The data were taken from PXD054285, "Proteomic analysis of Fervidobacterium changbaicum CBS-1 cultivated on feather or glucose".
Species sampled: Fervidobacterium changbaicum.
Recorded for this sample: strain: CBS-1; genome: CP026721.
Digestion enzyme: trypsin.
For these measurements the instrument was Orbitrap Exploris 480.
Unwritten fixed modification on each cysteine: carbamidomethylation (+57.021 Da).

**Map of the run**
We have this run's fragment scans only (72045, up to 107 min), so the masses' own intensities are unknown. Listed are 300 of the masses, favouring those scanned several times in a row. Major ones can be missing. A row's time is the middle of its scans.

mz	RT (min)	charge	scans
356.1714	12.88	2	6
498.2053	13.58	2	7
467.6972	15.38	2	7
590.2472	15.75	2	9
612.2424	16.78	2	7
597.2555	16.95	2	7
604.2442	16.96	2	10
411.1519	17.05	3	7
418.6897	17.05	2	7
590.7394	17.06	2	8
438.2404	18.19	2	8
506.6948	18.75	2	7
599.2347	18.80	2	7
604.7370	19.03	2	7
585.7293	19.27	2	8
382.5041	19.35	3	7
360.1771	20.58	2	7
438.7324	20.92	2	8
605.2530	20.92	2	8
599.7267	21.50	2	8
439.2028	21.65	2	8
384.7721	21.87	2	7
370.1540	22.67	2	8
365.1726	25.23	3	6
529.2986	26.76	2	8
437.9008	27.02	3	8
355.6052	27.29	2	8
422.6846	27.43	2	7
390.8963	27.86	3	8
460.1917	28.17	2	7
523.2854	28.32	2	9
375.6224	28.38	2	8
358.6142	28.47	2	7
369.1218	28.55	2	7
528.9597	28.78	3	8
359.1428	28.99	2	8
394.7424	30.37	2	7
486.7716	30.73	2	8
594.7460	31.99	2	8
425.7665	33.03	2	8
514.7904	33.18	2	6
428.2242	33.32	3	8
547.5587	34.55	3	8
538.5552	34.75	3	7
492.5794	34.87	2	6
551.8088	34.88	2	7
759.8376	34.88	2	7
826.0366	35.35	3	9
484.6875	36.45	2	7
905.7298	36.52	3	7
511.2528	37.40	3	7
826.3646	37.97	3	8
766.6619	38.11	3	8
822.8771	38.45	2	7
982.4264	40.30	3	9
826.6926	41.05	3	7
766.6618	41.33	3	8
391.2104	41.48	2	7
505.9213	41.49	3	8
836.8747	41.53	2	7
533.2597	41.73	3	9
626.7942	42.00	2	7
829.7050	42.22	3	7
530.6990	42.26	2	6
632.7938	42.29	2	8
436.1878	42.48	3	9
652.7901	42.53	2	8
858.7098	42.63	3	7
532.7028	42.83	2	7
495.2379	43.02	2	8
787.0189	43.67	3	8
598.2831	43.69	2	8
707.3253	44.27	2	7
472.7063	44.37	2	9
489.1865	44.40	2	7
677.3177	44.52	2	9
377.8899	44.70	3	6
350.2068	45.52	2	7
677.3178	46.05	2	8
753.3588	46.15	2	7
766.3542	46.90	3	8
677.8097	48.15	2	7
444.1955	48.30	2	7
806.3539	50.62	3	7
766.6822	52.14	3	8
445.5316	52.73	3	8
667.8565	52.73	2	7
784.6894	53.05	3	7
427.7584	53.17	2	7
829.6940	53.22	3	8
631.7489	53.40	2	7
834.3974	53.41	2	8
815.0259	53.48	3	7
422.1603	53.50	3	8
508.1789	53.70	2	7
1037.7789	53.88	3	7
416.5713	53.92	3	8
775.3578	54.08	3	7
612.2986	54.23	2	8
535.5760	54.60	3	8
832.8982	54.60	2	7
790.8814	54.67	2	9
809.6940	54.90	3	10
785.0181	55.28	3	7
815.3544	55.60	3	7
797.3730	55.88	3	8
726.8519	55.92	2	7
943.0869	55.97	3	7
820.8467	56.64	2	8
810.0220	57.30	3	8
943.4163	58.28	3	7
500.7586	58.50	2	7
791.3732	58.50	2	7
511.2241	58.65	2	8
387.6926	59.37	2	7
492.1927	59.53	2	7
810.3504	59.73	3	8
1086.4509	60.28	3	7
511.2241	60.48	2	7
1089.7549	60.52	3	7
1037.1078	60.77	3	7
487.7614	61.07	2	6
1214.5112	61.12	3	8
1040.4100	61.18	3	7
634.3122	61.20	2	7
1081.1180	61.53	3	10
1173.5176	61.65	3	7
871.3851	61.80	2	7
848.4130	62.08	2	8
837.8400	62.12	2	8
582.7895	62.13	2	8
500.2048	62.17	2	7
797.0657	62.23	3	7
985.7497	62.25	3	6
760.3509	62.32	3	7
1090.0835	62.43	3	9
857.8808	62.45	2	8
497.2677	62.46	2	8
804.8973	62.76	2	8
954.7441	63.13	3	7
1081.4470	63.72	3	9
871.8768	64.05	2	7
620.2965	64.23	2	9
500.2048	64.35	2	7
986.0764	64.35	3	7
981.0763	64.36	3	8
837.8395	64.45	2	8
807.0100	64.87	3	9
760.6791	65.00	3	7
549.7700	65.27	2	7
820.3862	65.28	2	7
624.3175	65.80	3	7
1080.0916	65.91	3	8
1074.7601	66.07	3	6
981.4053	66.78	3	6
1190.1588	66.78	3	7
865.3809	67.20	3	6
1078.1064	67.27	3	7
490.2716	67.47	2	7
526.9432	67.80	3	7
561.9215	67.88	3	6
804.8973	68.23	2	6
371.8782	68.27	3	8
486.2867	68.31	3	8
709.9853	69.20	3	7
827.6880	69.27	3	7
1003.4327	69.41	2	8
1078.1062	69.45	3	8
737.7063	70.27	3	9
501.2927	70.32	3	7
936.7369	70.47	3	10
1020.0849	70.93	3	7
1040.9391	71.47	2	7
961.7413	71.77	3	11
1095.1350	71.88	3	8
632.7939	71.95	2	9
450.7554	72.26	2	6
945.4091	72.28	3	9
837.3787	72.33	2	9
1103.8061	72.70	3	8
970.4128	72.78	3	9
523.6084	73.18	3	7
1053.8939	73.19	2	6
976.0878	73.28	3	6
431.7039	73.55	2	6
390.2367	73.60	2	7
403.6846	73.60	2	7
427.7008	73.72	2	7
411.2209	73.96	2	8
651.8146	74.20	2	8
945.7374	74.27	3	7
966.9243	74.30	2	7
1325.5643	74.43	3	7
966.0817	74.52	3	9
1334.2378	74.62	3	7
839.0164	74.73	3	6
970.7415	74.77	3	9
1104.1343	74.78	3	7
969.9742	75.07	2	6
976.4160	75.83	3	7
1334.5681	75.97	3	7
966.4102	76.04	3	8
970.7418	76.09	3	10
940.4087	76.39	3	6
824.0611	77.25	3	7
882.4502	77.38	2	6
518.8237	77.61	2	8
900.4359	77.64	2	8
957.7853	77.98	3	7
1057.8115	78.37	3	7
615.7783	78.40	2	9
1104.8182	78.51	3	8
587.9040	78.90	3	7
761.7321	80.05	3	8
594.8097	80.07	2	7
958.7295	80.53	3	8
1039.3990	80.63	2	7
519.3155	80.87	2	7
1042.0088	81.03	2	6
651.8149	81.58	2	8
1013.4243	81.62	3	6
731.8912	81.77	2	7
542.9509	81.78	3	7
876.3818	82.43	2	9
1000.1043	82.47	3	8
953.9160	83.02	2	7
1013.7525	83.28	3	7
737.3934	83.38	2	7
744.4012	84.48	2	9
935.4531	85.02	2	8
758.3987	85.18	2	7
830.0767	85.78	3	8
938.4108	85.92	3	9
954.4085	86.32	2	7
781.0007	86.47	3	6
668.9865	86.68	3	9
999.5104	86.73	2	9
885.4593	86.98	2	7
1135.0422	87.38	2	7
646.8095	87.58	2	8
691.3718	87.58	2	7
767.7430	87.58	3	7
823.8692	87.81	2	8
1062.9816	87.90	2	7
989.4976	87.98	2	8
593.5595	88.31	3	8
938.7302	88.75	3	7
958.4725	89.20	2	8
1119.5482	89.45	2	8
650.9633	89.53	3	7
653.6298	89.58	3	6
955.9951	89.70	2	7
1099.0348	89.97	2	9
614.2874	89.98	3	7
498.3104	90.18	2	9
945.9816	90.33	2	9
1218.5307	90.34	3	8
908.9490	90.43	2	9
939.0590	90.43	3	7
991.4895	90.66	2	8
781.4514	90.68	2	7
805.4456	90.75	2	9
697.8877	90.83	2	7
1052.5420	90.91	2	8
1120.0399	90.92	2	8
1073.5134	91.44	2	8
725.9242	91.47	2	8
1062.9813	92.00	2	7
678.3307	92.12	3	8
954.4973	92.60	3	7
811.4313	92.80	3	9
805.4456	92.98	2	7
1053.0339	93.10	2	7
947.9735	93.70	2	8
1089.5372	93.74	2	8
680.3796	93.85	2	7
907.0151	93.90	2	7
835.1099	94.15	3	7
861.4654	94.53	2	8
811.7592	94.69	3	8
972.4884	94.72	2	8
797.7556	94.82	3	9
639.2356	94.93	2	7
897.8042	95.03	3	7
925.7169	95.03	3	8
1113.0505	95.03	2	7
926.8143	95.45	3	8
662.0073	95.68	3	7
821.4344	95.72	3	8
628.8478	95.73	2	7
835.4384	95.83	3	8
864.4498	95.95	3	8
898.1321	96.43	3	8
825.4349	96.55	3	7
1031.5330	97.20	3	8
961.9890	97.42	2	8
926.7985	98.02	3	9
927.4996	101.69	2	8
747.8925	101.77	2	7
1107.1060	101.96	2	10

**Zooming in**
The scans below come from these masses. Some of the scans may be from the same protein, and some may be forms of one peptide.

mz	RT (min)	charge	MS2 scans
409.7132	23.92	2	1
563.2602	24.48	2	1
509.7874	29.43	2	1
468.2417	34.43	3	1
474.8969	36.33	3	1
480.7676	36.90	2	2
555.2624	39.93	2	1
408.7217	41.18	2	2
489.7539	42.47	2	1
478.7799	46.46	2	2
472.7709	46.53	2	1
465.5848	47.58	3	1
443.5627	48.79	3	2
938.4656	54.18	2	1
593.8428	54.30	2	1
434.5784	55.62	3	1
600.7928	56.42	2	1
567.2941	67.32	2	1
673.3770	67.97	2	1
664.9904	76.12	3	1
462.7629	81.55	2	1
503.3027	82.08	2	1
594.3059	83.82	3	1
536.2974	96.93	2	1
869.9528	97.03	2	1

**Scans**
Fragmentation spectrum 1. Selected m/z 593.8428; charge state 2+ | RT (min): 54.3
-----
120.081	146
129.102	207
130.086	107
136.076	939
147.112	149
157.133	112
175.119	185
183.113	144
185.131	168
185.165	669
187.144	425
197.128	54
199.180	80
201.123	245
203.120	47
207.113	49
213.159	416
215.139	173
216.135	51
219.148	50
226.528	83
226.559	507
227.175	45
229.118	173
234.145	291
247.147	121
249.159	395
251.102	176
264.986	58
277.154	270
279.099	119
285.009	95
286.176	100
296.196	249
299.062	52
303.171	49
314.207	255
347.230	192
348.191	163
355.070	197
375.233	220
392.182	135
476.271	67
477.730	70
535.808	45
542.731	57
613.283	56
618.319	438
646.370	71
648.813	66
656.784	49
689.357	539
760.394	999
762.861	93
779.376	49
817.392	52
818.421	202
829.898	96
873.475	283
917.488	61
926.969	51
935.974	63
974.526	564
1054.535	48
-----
Assigned peaks:
  175.119 y1+
  185.165 a2+
  213.159 b2+
  286.176 int(TIA)
  296.196 b3-H2O+
  314.207 b3+
  375.233 y3+
  618.319 y6+
  689.357 y7+
  760.394 y8+
  873.475 y9+
  974.526 y10+
Likeliest peptide: LVTIAAGADSIR (very strong, 99%)
Protein: Aspartate--tRNA ligase (aspS, A0ABX5QSK6)

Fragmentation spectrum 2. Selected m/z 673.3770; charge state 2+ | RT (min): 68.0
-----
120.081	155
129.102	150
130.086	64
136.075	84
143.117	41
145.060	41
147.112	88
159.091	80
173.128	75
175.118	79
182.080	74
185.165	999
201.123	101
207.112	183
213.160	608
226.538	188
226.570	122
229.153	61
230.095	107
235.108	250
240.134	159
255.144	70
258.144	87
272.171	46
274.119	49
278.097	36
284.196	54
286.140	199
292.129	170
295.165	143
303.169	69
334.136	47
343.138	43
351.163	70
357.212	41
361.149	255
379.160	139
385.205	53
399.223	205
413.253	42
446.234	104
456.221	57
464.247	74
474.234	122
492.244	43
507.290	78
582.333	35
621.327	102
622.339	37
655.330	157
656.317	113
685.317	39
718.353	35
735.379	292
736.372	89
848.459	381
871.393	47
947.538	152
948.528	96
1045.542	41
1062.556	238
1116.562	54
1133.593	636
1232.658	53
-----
Assigned peaks:
  120.081 F immonium
  129.102 y1-H2O+
  130.086 y1-NH3+
  147.112 y1+
  185.165 a2+
  213.160 b2+
  229.153 y2-NH3+
  284.196 b3+
  286.140 int(VAD)
  343.138 int(NNGG)
  385.205 int(VADV)
  399.223 b4+
  507.290 y5+
  621.327 y6+
  718.353 y7-NH3+
  735.379 y7+
  848.459 y8+
  947.538 y9+
  1062.556 y10+
  1116.562 y11-NH3+
  1133.593 y11+
  1232.658 y12+
Likeliest peptide: IVADVLNNGGFVK (very strong, 99%)
Protein: Aspartate--tRNA ligase (aspS, A0ABX5QSK6)

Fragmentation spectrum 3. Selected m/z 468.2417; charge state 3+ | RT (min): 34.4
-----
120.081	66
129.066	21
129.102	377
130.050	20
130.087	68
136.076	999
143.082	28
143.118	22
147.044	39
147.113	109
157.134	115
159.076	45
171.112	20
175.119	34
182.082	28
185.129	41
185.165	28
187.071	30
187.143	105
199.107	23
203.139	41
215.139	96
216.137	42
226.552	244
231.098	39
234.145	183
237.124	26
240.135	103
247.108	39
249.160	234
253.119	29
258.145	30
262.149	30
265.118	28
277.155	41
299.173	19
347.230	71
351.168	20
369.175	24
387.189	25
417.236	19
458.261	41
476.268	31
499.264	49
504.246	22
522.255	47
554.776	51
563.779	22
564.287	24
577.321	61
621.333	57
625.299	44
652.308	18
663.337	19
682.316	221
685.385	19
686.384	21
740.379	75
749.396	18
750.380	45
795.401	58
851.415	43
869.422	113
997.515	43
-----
Assigned peaks:
  129.102 y1-H2O+
  130.087 y1-NH3+
  136.076 Y immonium
  147.113 y1+
  216.137 y2-H2O+
  231.098 int(TE)
  234.145 y2+
  237.124 int(YT-CO)
  240.135 int(EK-H2O)
  247.108 int(YT-H2O)
  249.160 a2+
  258.145 int(EK)
  265.118 int(YT)
  277.155 b2+
  347.230 y3+
  369.175 int(EKE-H2O)
  387.189 int(EKE)
  458.261 y4-H2O+
  476.268 y4+
  499.264 y8++
  522.255 int(KEYT)
  554.776 y9-H2O++
  563.779 y9++
  577.321 y5+
  663.337 b5+
  740.379 y6+
  851.415 y7-H2O+
  869.422 y7+
  997.515 y8+
Likeliest peptide: YLEKEYTEISK (very strong, 99%)
Protein: Aspartate--tRNA ligase (aspS, A0ABX5QSK6)

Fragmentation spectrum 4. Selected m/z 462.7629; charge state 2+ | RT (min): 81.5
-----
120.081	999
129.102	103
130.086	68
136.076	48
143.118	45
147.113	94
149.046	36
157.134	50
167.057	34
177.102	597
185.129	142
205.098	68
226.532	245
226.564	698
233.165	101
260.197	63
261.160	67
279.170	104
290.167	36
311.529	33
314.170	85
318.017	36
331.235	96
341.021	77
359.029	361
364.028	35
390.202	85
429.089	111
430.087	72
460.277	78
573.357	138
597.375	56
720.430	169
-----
Assigned peaks:
  120.081 F immonium
  129.102 y1-H2O+
  130.086 y1-NH3+
  147.113 y1+
  157.134 int(AL-CO)
  177.102 a2+
  185.129 int(AL)
  205.098 b2+
  233.165 int(FL-CO)
  260.197 y2+
  261.160 int(FL)
  314.170 int(LEA)
  331.235 y3+
  390.202 int(FLE)
  460.277 y4+
  573.357 y5+
  720.430 y6+
Likeliest peptide: GFFLEALK (very strong, 99%)
Protein: Aspartate--tRNA ligase (aspS, A0ABX5QSK6)

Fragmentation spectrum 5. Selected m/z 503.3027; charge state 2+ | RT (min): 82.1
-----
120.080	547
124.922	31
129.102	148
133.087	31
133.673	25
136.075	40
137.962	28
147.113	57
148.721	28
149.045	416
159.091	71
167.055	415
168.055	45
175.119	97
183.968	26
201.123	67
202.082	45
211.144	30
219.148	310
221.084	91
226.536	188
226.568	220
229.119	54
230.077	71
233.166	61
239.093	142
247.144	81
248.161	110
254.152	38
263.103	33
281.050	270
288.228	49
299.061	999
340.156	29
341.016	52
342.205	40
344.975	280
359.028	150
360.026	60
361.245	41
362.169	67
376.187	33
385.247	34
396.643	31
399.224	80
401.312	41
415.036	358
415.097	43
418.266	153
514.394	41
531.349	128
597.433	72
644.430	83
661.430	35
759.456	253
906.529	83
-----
Assigned peaks:
  120.080 F immonium
  129.102 y1-H2O+
  147.113 y1+
  201.123 y4-NH3++
  219.148 a2+
  247.144 b2+
  248.161 y2+
  342.205 int(DII)
  361.245 y3+
  362.169 b3+
  376.187 int(FDI)
  385.247 int(IGLT)
  399.224 int(DIIG)
  418.266 y4+
  531.349 y5+
  644.430 y6+
  759.456 y7+
  906.529 y8+
Likeliest peptide: VFDIIGLTK (very strong, 99%)
Protein: Aspartate--tRNA ligase (aspS, A0ABX5QSK6)

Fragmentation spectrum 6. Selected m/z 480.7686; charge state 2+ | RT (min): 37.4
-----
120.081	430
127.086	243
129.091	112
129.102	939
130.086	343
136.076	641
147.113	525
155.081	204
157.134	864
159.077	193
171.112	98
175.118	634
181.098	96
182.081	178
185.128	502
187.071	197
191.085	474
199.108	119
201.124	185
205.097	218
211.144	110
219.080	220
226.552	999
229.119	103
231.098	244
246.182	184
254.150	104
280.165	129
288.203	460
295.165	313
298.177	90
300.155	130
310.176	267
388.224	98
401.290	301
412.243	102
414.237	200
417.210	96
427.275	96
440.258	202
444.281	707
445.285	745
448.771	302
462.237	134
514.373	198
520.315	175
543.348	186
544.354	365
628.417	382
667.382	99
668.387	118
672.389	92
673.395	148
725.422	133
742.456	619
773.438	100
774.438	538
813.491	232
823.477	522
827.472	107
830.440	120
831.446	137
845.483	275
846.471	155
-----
Assigned peaks:
  155.081 b2-CH4SO+
  175.118 y1+
  191.085 a2+
  219.080 b2+
  288.203 y2+
  401.290 y3+
  448.771 prec-CH4SO++
  514.373 y4+
  628.417 y5+
  725.422 y6-NH3+
  742.456 y6+
  813.491 y7+
Likeliest peptide: M[Oxidation]ANNLIIR (very strong, 99%)
Protein: Aspartate--tRNA ligase (aspS, A0ABX5QSK6)
Likely also present: LATEVPTVK, 2+, precursor 479.28. Ions: y1+ 147.113, b2+ 185.128, y2+ 246.182, y4+ 444.281, y5+ 543.348, y6+ 672.389, y7+ 773.438

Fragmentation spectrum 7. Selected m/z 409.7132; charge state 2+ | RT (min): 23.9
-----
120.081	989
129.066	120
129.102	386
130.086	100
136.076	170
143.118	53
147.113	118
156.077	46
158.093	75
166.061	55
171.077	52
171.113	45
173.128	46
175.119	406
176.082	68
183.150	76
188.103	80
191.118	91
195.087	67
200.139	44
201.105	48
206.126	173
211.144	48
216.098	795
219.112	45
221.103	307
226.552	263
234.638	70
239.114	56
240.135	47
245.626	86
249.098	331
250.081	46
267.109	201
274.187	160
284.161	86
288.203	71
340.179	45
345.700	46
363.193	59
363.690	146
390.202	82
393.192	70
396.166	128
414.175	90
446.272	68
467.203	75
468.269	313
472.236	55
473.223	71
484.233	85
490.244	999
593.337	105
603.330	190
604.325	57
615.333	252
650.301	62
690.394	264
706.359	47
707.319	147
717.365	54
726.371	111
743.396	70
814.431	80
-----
Assigned peaks:
  158.093 y1-NH3+
  175.119 y1+
  188.103 a2+
  216.098 b2+
  245.626 y4++
  393.192 y3+
  472.236 y4-H2O+
  473.223 y4-NH3+
  490.244 y4+
  603.330 y5+
  717.365 y6+
Likeliest peptide: TNIPMSR (very strong, 99%)
Protein: Aspartate--tRNA ligase (aspS, A0ABX5QSK6)

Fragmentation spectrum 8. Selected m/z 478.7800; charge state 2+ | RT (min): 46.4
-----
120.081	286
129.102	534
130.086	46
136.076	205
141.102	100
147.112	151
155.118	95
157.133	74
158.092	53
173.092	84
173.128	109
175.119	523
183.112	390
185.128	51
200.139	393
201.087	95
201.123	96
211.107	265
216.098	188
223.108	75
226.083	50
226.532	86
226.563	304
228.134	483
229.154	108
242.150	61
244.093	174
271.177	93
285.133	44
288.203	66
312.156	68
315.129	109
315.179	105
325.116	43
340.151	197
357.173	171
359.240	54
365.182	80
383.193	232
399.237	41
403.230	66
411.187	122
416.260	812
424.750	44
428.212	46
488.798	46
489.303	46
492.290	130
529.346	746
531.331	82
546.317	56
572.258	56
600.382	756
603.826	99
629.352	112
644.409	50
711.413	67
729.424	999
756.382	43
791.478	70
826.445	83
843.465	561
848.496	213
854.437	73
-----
Assigned peaks:
  157.133 int(AL-CO)
  158.092 y1-NH3+
  173.092 int(EA-CO)
  175.119 y1+
  185.128 int(AL)
  200.139 a2+
  201.087 int(EA)
  211.107 b2-NH3+
  216.098 int(NE-CO)
  226.083 int(NE-H2O)
  228.134 b2+
  242.150 int(ALG)
  244.093 int(NE)
  271.177 y2-NH3+
  288.203 y2+
  315.129 int(NEA)
  340.151 b3-NH3+
  357.173 b3+
  359.240 y3+
  399.237 y4-NH3+
  411.187 b4-NH3+
  416.260 y4+
  428.212 b4+
  529.346 y5+
  600.382 y6+
  711.413 y7-H2O+
  729.424 y7+
  826.445 y8-NH3+
  843.465 y8+
Likeliest peptide: LNEALGALR (very strong, 99%)
Protein: Aspartate--tRNA ligase (aspS, A0ABX5QSK6)

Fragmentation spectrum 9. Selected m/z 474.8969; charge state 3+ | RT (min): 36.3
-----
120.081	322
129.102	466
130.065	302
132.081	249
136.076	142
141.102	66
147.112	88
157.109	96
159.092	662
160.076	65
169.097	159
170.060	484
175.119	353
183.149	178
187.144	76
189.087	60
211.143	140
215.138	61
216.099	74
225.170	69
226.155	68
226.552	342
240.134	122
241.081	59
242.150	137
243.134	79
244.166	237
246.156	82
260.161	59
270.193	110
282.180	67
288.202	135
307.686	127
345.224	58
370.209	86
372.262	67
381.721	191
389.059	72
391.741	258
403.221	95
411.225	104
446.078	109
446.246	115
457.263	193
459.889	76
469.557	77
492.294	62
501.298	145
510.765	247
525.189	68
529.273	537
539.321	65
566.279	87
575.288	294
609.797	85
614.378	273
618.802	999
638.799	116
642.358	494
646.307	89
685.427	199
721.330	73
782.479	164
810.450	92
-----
Assigned peaks:
  120.081 F immonium
  157.109 y1-H2O+
  159.092 W immonium
  175.119 y1+
  246.156 y2+
  345.224 y3+
  381.721 y6++
  446.246 y7++
  492.294 y4+
  510.765 y8++
  566.279 y9-H2O++
  575.288 y9++
  609.797 y10-H2O++
  618.802 y10++
Likeliest peptide: WSEEENRFVAR (very strong, 99%)
Protein: Aspartate--tRNA ligase (aspS, A0ABX5QSK6)

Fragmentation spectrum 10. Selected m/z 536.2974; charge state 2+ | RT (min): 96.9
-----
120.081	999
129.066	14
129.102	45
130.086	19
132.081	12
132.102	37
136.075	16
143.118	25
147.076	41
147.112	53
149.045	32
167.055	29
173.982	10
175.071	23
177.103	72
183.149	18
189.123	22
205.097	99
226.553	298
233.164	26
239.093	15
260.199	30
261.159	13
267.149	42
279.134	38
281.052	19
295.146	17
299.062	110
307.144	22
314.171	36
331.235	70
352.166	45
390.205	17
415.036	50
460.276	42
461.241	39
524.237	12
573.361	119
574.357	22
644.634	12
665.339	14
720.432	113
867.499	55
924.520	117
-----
Compared with scan 4, the neutral mass is about 147.07 Da heavier. Recurring here: that scan's y1+, y2+, y3+, y4+, y5+ and y6+. Moved by the same mass: that scan's b2+ to 352.166 (b3+ here).
Assigned peaks:
  120.081 F immonium
  129.102 y1-H2O+
  130.086 y1-NH3+
  147.112 y1+
  177.103 a2+
  205.097 b2+
  233.164 int(FL-CO)
  260.199 y2+
  261.159 int(FL)
  267.149 int(FF-CO)
  295.146 int(FF)
  314.171 int(LEA)
  331.235 y3+
  352.166 b3+
  390.205 int(FLE)
  460.276 y4+
  461.241 int(FLEA)
  573.361 y5+
  720.432 y6+
  867.499 y7+
  924.520 y8+
Likeliest peptide: FGFFLEALK (very strong, 99%)
Protein: Aspartate--tRNA ligase (aspS, A0ABX5QSK6)

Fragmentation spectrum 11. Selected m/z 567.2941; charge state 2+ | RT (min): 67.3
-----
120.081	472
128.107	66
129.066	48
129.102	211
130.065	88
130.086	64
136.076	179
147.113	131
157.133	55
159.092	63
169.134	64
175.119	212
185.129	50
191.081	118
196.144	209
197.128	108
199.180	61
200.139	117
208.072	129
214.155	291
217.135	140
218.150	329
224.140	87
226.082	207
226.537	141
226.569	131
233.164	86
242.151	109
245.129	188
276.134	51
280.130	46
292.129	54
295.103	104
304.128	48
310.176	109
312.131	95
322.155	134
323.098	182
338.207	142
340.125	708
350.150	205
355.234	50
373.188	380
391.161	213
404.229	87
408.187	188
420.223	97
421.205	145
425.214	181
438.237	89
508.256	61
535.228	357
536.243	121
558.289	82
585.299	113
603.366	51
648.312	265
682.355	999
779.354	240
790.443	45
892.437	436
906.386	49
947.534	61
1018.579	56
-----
Assigned peaks:
  175.119 y1+
  214.155 a2+
  224.140 b2-H2O+
  242.151 b2+
  338.207 b3-NH3+
  355.234 b3+
  535.228 y5+
  558.289 prec-H2O++
  648.312 y6+
  779.354 y7+
  892.437 y8+
Likeliest peptide: QILMIGGMDR (very strong, 99%)
Protein: Aspartate--tRNA ligase (aspS, A0ABX5QSK6)

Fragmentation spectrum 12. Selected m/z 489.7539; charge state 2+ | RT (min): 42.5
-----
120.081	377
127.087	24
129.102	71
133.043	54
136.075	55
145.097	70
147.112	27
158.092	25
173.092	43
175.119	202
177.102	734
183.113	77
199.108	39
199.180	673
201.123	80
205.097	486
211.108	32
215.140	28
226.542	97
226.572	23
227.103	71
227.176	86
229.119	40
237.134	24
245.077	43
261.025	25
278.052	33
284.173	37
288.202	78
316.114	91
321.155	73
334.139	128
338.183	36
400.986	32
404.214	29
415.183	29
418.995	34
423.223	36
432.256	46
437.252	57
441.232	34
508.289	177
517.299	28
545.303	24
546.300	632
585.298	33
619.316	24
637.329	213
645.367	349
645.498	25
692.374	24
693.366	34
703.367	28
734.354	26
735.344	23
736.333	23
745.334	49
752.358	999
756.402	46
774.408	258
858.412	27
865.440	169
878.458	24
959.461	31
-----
Assigned peaks:
  120.081 F immonium
  158.092 y1-NH3+
  175.119 y1+
  177.102 a2+
  183.113 int(SI-H2O)
  201.123 int(SI)
  205.097 b2+
  211.108 int(EV-H2O)
  229.119 int(EV)
  288.202 y2+
  334.139 b3+
  432.256 y4+
  546.300 y6+
  645.367 y7+
  756.402 y8-H2O+
  774.408 y8+
Likeliest peptide: GFEVGGGSIR (very strong, 99%)
Protein: Aspartate--tRNA ligase (aspS, A0ABX5QSK6)

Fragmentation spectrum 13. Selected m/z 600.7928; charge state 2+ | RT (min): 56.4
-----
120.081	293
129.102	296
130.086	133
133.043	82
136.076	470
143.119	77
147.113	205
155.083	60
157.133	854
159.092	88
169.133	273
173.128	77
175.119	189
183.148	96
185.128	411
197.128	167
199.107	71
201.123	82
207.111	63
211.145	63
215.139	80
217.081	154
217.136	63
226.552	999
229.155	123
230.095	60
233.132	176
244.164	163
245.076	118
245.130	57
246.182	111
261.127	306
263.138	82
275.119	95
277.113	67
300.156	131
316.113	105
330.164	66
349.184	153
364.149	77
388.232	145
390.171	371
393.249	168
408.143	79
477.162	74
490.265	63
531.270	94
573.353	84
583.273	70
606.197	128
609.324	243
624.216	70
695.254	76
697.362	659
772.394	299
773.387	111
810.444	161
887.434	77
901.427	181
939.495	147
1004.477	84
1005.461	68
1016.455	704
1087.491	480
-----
Assigned peaks:
  120.081 F immonium
  129.102 y1-H2O+
  130.086 y1-NH3+
  136.076 Y immonium
  147.113 y1+
  157.133 a2+
  185.128 b2+
  217.081 int(SE)
  229.155 y2-NH3+
  245.076 int(DE)
  246.182 y2+
  300.156 b3+
  316.113 int(ADE)
  364.149 int(SEF)
  393.249 y3+
  609.324 y5+
  772.394 y6+
  901.427 y7+
  1016.455 y8+
  1087.491 y9+
Likeliest peptide: IADEYSEFVK (very strong, 99%)
Protein: Aspartate--tRNA ligase (aspS, A0ABX5QSK6)

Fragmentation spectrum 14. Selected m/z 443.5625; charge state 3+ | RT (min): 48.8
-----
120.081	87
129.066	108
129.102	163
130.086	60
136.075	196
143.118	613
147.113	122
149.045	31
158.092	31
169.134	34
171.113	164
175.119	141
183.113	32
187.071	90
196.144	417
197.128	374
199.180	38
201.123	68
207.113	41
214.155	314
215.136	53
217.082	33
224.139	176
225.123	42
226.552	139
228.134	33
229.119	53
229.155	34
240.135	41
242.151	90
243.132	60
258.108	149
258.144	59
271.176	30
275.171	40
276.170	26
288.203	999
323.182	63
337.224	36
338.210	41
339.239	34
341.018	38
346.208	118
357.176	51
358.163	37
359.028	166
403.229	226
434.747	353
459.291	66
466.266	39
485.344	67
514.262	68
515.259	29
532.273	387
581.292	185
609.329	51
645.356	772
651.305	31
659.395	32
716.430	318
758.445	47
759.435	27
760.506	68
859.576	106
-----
Assigned peaks:
  120.081 F immonium
  129.102 y1-H2O+
  130.086 y1-NH3+
  136.075 Y immonium
  147.113 y1+
  197.128 y3++
  229.155 y2-NH3+
  609.329 y5+
Likeliest peptide: KIADEYSEFVK (strong, 85%); or anything else (very weak, 15%)
Protein: Aspartate--tRNA ligase (aspS, A0ABX5QSK6)

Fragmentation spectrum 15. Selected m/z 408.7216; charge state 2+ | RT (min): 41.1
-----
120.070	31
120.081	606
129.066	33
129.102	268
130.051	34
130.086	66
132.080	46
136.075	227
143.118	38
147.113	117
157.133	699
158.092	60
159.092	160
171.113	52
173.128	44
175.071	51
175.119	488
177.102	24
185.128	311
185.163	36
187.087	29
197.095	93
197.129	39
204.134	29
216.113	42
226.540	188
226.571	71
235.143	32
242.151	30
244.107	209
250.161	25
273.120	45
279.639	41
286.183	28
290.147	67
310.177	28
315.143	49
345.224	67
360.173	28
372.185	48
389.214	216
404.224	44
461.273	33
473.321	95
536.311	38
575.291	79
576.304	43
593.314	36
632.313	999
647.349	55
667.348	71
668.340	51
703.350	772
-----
Assigned peaks:
  129.066 int(AG)
  157.133 a2+
  158.092 y1-NH3+
  159.092 W immonium
  175.119 y1+
  185.128 b2+
  216.113 int(GW-CO)
  242.151 b3+
  244.107 int(GW)
  273.120 y2-NH3+
  279.639 y4-NH3++
  290.147 y2+
  315.143 int(AGW)
  372.185 y3-NH3+
  389.214 y3+
  575.291 y4+
  632.313 y5+
  703.350 y6+
Likeliest peptide: LAGWVDR (very strong, 99%)
Protein: Aspartate--tRNA ligase (aspS, A0ABX5QSK6)

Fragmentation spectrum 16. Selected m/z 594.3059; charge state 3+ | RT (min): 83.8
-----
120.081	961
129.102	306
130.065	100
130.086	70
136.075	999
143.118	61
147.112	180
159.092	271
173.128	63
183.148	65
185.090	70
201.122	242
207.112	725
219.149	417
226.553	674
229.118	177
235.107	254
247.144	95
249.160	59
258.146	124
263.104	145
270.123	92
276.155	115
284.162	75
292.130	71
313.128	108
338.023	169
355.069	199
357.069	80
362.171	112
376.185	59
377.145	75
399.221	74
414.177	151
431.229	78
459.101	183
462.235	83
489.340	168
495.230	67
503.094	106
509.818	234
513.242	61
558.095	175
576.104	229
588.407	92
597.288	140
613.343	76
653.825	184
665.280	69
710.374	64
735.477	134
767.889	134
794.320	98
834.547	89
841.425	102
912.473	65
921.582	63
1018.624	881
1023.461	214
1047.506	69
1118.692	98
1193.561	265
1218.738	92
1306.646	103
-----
Compared with scan 5, the neutral mass is about 775.31 Da heavier. Recurring here: scan 5's b2+, b3+ and y1+. Moved by the same mass: scan 5's y2+ to 1023.461 (y8+ here), y4+ to 1193.561 (y10+ here), y5+ to 1306.646 (y11+ here).
Assigned peaks:
  120.081 F immonium
  129.102 y1-H2O+
  130.086 y1-NH3+
  147.112 y1+
  219.149 a2+
  247.144 b2+
  258.146 y2-H2O+
  276.155 y2+
  362.171 b3+
  376.185 int(FDI)
  399.221 int(DIIG)
  597.288 y10++
  653.825 y11++
  665.280 y5+
  710.374 y12++
  767.889 y13++
  794.320 y6+
  841.425 y14++
  1023.461 y8+
  1193.561 y10+
  1306.646 y11+
Likeliest peptide: VFDIIGLTKEEMEEK (very strong, 99%)
Protein: Aspartate--tRNA ligase (aspS, A0ABX5QSK6)

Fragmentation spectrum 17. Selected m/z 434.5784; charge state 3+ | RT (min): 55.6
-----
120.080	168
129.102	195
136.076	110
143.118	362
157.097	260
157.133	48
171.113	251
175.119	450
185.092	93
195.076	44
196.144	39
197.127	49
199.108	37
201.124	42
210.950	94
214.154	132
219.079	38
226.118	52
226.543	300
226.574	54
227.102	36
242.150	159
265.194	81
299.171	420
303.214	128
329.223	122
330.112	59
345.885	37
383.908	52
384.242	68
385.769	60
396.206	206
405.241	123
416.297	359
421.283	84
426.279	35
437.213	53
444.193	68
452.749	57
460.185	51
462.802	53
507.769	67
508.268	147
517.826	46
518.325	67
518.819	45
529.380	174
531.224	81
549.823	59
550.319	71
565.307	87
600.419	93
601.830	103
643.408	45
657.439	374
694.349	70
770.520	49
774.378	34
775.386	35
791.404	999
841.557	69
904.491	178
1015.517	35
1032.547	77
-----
Assigned peaks:
  120.080 F immonium
  129.102 a2+
  157.097 b2+
  175.119 y1+
  299.171 int(GIQ)
  396.206 y6++
  437.213 y3+
  452.749 y7++
  507.769 y8-H2O++
  508.268 y8-NH3++
  565.307 y4+
  601.830 y10++
  694.349 y5+
  774.378 y6-NH3+
  775.386 y6-NH3+ M+1
  791.404 y6+
  904.491 y7+
  1015.517 y8-NH3+
  1032.547 y8+
Likeliest peptide: VGIQLPEKFDR (very strong, 99%)
Protein: Aspartate--tRNA ligase (aspS, A0ABX5QSK6)
Likely also present: SPQM[Oxidation]ALGAIIKR, 3+, precursor 434.25. Ions: b2+ 185.092, y2+ 303.214, y3+ 416.297, b4+ 460.185, y4+ 529.380, b5+ 531.224, y5+ 600.419, y6+ 657.439, y7+ 770.520, y8+ 841.557

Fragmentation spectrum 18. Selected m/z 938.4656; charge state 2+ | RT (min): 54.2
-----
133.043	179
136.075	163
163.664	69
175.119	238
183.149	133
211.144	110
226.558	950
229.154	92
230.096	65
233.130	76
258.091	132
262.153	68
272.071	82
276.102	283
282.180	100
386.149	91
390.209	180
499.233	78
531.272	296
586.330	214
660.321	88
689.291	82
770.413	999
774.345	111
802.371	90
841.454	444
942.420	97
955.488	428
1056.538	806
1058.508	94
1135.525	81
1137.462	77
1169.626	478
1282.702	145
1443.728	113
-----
Assigned peaks:
  133.043 C(cam) immonium
  175.119 y1+
  390.209 y3+
  586.330 y5+
  689.291 b7-H2O+
  770.413 y7+
  802.371 b8-H2O+
  841.454 y8+
  955.488 y9+
  1056.538 y10+
  1169.626 y11+
  1282.702 y12+
Likeliest peptide: TSSGTCLLTNAPSPVSQR (very strong, 99%)
Protein: Aspartate--tRNA ligase (aspS, A0ABX5QSK6)

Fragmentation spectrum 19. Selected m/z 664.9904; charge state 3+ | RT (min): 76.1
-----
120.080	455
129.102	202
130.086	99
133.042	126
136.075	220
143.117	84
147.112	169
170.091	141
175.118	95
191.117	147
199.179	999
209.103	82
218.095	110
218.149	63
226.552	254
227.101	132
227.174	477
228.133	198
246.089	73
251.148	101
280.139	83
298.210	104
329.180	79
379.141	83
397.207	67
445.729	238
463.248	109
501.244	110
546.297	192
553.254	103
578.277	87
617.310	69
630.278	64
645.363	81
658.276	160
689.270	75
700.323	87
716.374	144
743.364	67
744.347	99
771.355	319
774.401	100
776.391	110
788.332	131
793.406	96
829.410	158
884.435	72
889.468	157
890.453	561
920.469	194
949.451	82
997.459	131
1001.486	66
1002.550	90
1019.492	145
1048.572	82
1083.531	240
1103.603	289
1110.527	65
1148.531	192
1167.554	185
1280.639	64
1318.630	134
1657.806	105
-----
Against scan 12, the neutral mass is about 1014.46 Da heavier. The peaks in common include scan 12's y1+, y6+, y7+ and y8+.
Assigned peaks:
  120.080 F immonium
  136.075 Y immonium
  175.118 y1+
  209.103 b2+
  280.139 b3+
  546.297 y6+
  645.363 y7+
  689.270 b6+
  774.401 y8+
  788.332 b7+
  997.459 b9-H2O+
Likeliest peptide: AHAYDMVINGFEVGGGSIR (strong, 90%)
Protein: Aspartate--tRNA ligase (aspS, A0ABX5QSK6)
Likely also present: NMYGFVWQGAR, 2+, precursor 664.81. Ions: b2+ 246.089, y5+ 617.310, y6+ 716.374, y8+ 920.469, y9+ 1083.531

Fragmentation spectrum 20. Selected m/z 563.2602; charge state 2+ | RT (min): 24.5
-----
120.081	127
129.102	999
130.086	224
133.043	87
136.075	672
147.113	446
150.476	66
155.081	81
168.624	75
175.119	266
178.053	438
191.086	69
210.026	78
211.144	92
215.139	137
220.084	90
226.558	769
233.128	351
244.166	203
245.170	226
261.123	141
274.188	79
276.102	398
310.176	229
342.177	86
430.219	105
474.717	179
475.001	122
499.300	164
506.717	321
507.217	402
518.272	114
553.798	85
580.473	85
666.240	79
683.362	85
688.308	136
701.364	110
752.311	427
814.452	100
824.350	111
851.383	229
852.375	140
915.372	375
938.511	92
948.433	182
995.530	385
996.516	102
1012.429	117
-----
Assigned peaks:
  129.102 y1-H2O+
  130.086 y1-NH3+
  136.075 Y immonium
  147.113 y1+
  211.144 b2+
  474.717 y8-CH4SO++
  506.717 y8++
  507.217 y8++ M+1
  752.311 y6+
  915.372 y7+
  948.433 y8-CH4SO+
  1012.429 y8+
Likeliest peptide: IPYEEAM[Oxidation]EK (very strong, 98%)
Protein: Aspartate--tRNA ligase (aspS, A0ABX5QSK6)

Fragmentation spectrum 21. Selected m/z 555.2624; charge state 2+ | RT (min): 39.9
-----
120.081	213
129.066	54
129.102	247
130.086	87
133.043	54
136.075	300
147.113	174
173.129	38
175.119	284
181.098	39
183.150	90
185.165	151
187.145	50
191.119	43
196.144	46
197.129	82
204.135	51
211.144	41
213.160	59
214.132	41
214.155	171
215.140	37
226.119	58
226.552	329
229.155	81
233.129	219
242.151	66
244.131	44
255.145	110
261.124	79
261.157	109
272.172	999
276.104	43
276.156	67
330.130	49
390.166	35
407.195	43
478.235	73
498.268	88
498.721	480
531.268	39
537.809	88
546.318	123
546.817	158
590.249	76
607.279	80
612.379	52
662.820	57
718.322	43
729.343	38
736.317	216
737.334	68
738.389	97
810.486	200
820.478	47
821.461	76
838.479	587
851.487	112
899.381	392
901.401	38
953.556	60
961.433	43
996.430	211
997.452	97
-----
Against scan 20, the neutral mass is about 16.00 Da lighter. The peaks in common include that scan's b2+ and y1+. Moved by the same mass, divided by the ion's charge: that scan's y6+ to 736.317, y7+ to 899.381, y8+ to 996.430, y8++ to 498.721.
Assigned peaks:
  129.102 y1-H2O+
  130.086 y1-NH3+
  136.075 Y immonium
  147.113 y1+
  183.150 a2+
  211.144 b2+
  276.156 y2+
  330.130 int(EEA)
  390.166 y3-NH3+
  407.195 y3+
  478.235 y4+
  498.721 y8++
  590.249 y5-NH3+
  607.279 y5+
  736.317 y6+
  899.381 y7+
  996.430 y8+
Likeliest peptide: IPYEEAMEK (very strong, 99%)
Protein: Aspartate--tRNA ligase (aspS, A0ABX5QSK6)

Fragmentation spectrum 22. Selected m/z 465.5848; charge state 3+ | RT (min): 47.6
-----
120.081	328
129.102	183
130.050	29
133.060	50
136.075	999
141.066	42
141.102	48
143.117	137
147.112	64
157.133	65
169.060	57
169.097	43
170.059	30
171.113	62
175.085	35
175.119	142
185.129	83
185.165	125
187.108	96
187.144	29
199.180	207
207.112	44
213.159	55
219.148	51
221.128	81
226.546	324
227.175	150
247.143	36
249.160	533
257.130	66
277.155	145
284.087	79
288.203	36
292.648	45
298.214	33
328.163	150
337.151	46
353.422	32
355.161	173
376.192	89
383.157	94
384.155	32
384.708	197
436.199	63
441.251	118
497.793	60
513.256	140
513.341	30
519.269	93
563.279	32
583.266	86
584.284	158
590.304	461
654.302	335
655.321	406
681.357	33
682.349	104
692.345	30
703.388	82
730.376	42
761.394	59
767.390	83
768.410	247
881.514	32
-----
Assigned peaks:
  169.060 b2-H2O+
  175.119 y1+
  257.130 y4++
  284.087 b3-H2O+
  292.648 y5++
  298.214 int(ILA)
  328.163 y6++
  376.192 y3+
  383.157 b4-H2O+
  384.708 y7++
  441.251 y8++
  497.793 y9++
  513.256 y4+
  584.284 y5+
  655.321 y6+
  768.410 y7+
Likeliest peptide: EGDVLILAAHSNR (very strong, 99%)
Protein: Aspartate--tRNA ligase (aspS, A0ABX5QSK6)

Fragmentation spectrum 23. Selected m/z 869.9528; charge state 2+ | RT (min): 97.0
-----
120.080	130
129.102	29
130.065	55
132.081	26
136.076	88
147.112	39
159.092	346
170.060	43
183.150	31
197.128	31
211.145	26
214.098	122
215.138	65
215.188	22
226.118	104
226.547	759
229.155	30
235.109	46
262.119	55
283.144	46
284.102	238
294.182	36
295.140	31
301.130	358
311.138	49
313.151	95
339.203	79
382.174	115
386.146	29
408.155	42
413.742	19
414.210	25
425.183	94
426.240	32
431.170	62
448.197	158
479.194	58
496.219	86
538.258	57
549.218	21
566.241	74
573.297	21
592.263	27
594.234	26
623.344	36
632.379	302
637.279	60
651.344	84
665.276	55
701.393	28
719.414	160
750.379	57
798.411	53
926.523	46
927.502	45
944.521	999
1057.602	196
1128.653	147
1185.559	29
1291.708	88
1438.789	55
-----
Assigned peaks:
  120.080 F immonium
  129.102 y1-H2O+
  136.076 Y immonium
  147.112 y1+
  159.092 W immonium
  183.150 int(LP-CO)
  211.145 int(LP)
  226.118 int(PQ)
  235.109 int(YA)
  262.119 int(NF)
  283.144 int(FY-CO)
  284.102 b2-NH3+
  294.182 y2+
  295.140 int(PQS-H2O)
  301.130 b2+
  311.138 int(FY)
  313.151 int(PQS)
  339.203 int(LPQ)
  382.174 int(FYA)
  425.183 int(NFY)
  431.170 b3-NH3+
  448.197 b3+
  496.219 int(NFYA)
  594.234 b4-NH3+
  632.379 y5+
  651.344 int(PQSPQL)
  665.276 b5-NH3+
  701.393 y6-H2O+
  719.414 y6+
  926.523 y8-H2O+
  927.502 y8-NH3+
  944.521 y8+
  1057.602 y9+
  1128.653 y10+
  1291.708 y11+
  1438.789 y12+
Likeliest peptide: WNFYALPQSPQLFK (very strong, 99%)
Protein: Aspartate--tRNA ligase (aspS, A0ABX5QSK6)

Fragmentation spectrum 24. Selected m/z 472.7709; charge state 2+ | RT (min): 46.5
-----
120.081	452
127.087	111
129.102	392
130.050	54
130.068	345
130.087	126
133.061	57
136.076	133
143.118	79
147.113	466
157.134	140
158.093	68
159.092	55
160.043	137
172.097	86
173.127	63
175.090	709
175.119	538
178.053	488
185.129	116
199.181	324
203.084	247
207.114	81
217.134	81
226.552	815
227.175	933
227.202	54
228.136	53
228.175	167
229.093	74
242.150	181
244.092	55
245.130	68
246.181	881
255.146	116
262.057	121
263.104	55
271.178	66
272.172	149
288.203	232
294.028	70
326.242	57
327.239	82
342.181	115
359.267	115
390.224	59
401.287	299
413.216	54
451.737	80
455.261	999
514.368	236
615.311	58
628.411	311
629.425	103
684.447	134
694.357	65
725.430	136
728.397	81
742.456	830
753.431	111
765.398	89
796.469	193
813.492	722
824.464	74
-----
Against scan 6, the neutral mass is about 16.00 Da lighter. The peaks in common include scan 6's y1+, y2+, y3+, y4+, y5+, y6+ and y7+. Shifted by that mass: that scan's b2+ to 203.084.
Assigned peaks:
  158.093 y1-NH3+
  175.090 a2+
  175.119 y1+
  203.084 b2+
  271.178 y2-NH3+
  288.203 y2+
  401.287 y3+
  413.216 int(ANNL)
  455.261 int(NNLI)
  514.368 y4+
  628.411 y5+
  725.430 y6-NH3+
  742.456 y6+
  796.469 y7-NH3+
  813.492 y7+
Likeliest peptide: MANNLIIR (very strong, 99%)
Protein: Aspartate--tRNA ligase (aspS, A0ABX5QSK6)

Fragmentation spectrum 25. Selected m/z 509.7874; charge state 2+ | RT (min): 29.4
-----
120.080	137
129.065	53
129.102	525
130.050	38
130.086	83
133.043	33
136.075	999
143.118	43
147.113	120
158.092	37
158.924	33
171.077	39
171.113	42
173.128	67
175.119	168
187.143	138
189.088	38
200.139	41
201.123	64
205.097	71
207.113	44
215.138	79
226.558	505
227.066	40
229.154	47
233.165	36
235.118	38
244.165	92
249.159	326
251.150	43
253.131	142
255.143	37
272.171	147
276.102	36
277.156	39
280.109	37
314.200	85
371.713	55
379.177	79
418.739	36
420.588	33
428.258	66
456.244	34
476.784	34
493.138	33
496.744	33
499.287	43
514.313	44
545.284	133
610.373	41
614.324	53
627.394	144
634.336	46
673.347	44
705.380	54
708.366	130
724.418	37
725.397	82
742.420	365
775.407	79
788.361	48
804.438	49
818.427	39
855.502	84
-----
Assigned peaks:
  129.102 y1-H2O+
  130.086 y1-NH3+
  136.075 Y immonium
  147.113 y1+
  244.165 y2+
  249.159 a2+
  277.156 b2+
  314.200 y5++
  371.713 y6++
  428.258 y7++
  514.313 y4+
  627.394 y5+
  725.397 y6-NH3+
  742.420 y6+
  775.407 b6+
  855.502 y7+
Likeliest peptide: YLDLRNPK (very strong, 99%)
Protein: Aspartate--tRNA ligase (aspS, A0ABX5QSK6)

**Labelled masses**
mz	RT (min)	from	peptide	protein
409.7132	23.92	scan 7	TNIPMSR	aspS
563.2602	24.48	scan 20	IPYEEAM[Oxidation]EK	aspS
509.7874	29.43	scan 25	YLDLRNPK	aspS
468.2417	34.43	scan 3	YLEKEYTEISK	aspS
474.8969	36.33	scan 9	WSEEENRFVAR	aspS
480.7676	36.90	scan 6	M[Oxidation]ANNLIIR	aspS
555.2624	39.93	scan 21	IPYEEAMEK	aspS
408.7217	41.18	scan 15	LAGWVDR	aspS
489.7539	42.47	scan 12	GFEVGGGSIR	aspS
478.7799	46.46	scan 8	LNEALGALR	aspS
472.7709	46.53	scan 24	MANNLIIR	aspS
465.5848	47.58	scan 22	EGDVLILAAHSNR	aspS
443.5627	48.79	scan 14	KIADEYSEFVK	aspS
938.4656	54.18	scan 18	TSSGTCLLTNAPSPVSQR	aspS
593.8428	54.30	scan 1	LVTIAAGADSIR	aspS
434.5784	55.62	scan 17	VGIQLPEKFDR	aspS
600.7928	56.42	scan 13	IADEYSEFVK	aspS
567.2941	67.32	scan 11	QILMIGGMDR	aspS
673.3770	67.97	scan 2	IVADVLNNGGFVK	aspS
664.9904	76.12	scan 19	AHAYDMVINGFEVGGGSIR	aspS
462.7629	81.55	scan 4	GFFLEALK	aspS
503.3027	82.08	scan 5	VFDIIGLTK	aspS
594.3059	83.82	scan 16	VFDIIGLTKEEMEEK	aspS
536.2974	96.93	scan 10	FGFFLEALK	aspS
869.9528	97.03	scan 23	WNFYALPQSPQLFK	aspS

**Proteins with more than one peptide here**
- Scans 1, 2, 3, 4, 5, 6, 7, 8, 9, 10, 11, 12, 13, 14, 15, 16, 17, 18, 19, 20, 21, 22, 23, 24 and 25: 23 peptides of Aspartate--tRNA ligase (aspS, A0ABX5QSK6). These scans cover residues 21-27, 125-140, 184-207, 258-277, 305-317, 321-338, 362-372, 378-390, 393-401, 427-437, 460-478, 488-511, 527-538 and 546-563 of its 574 residues.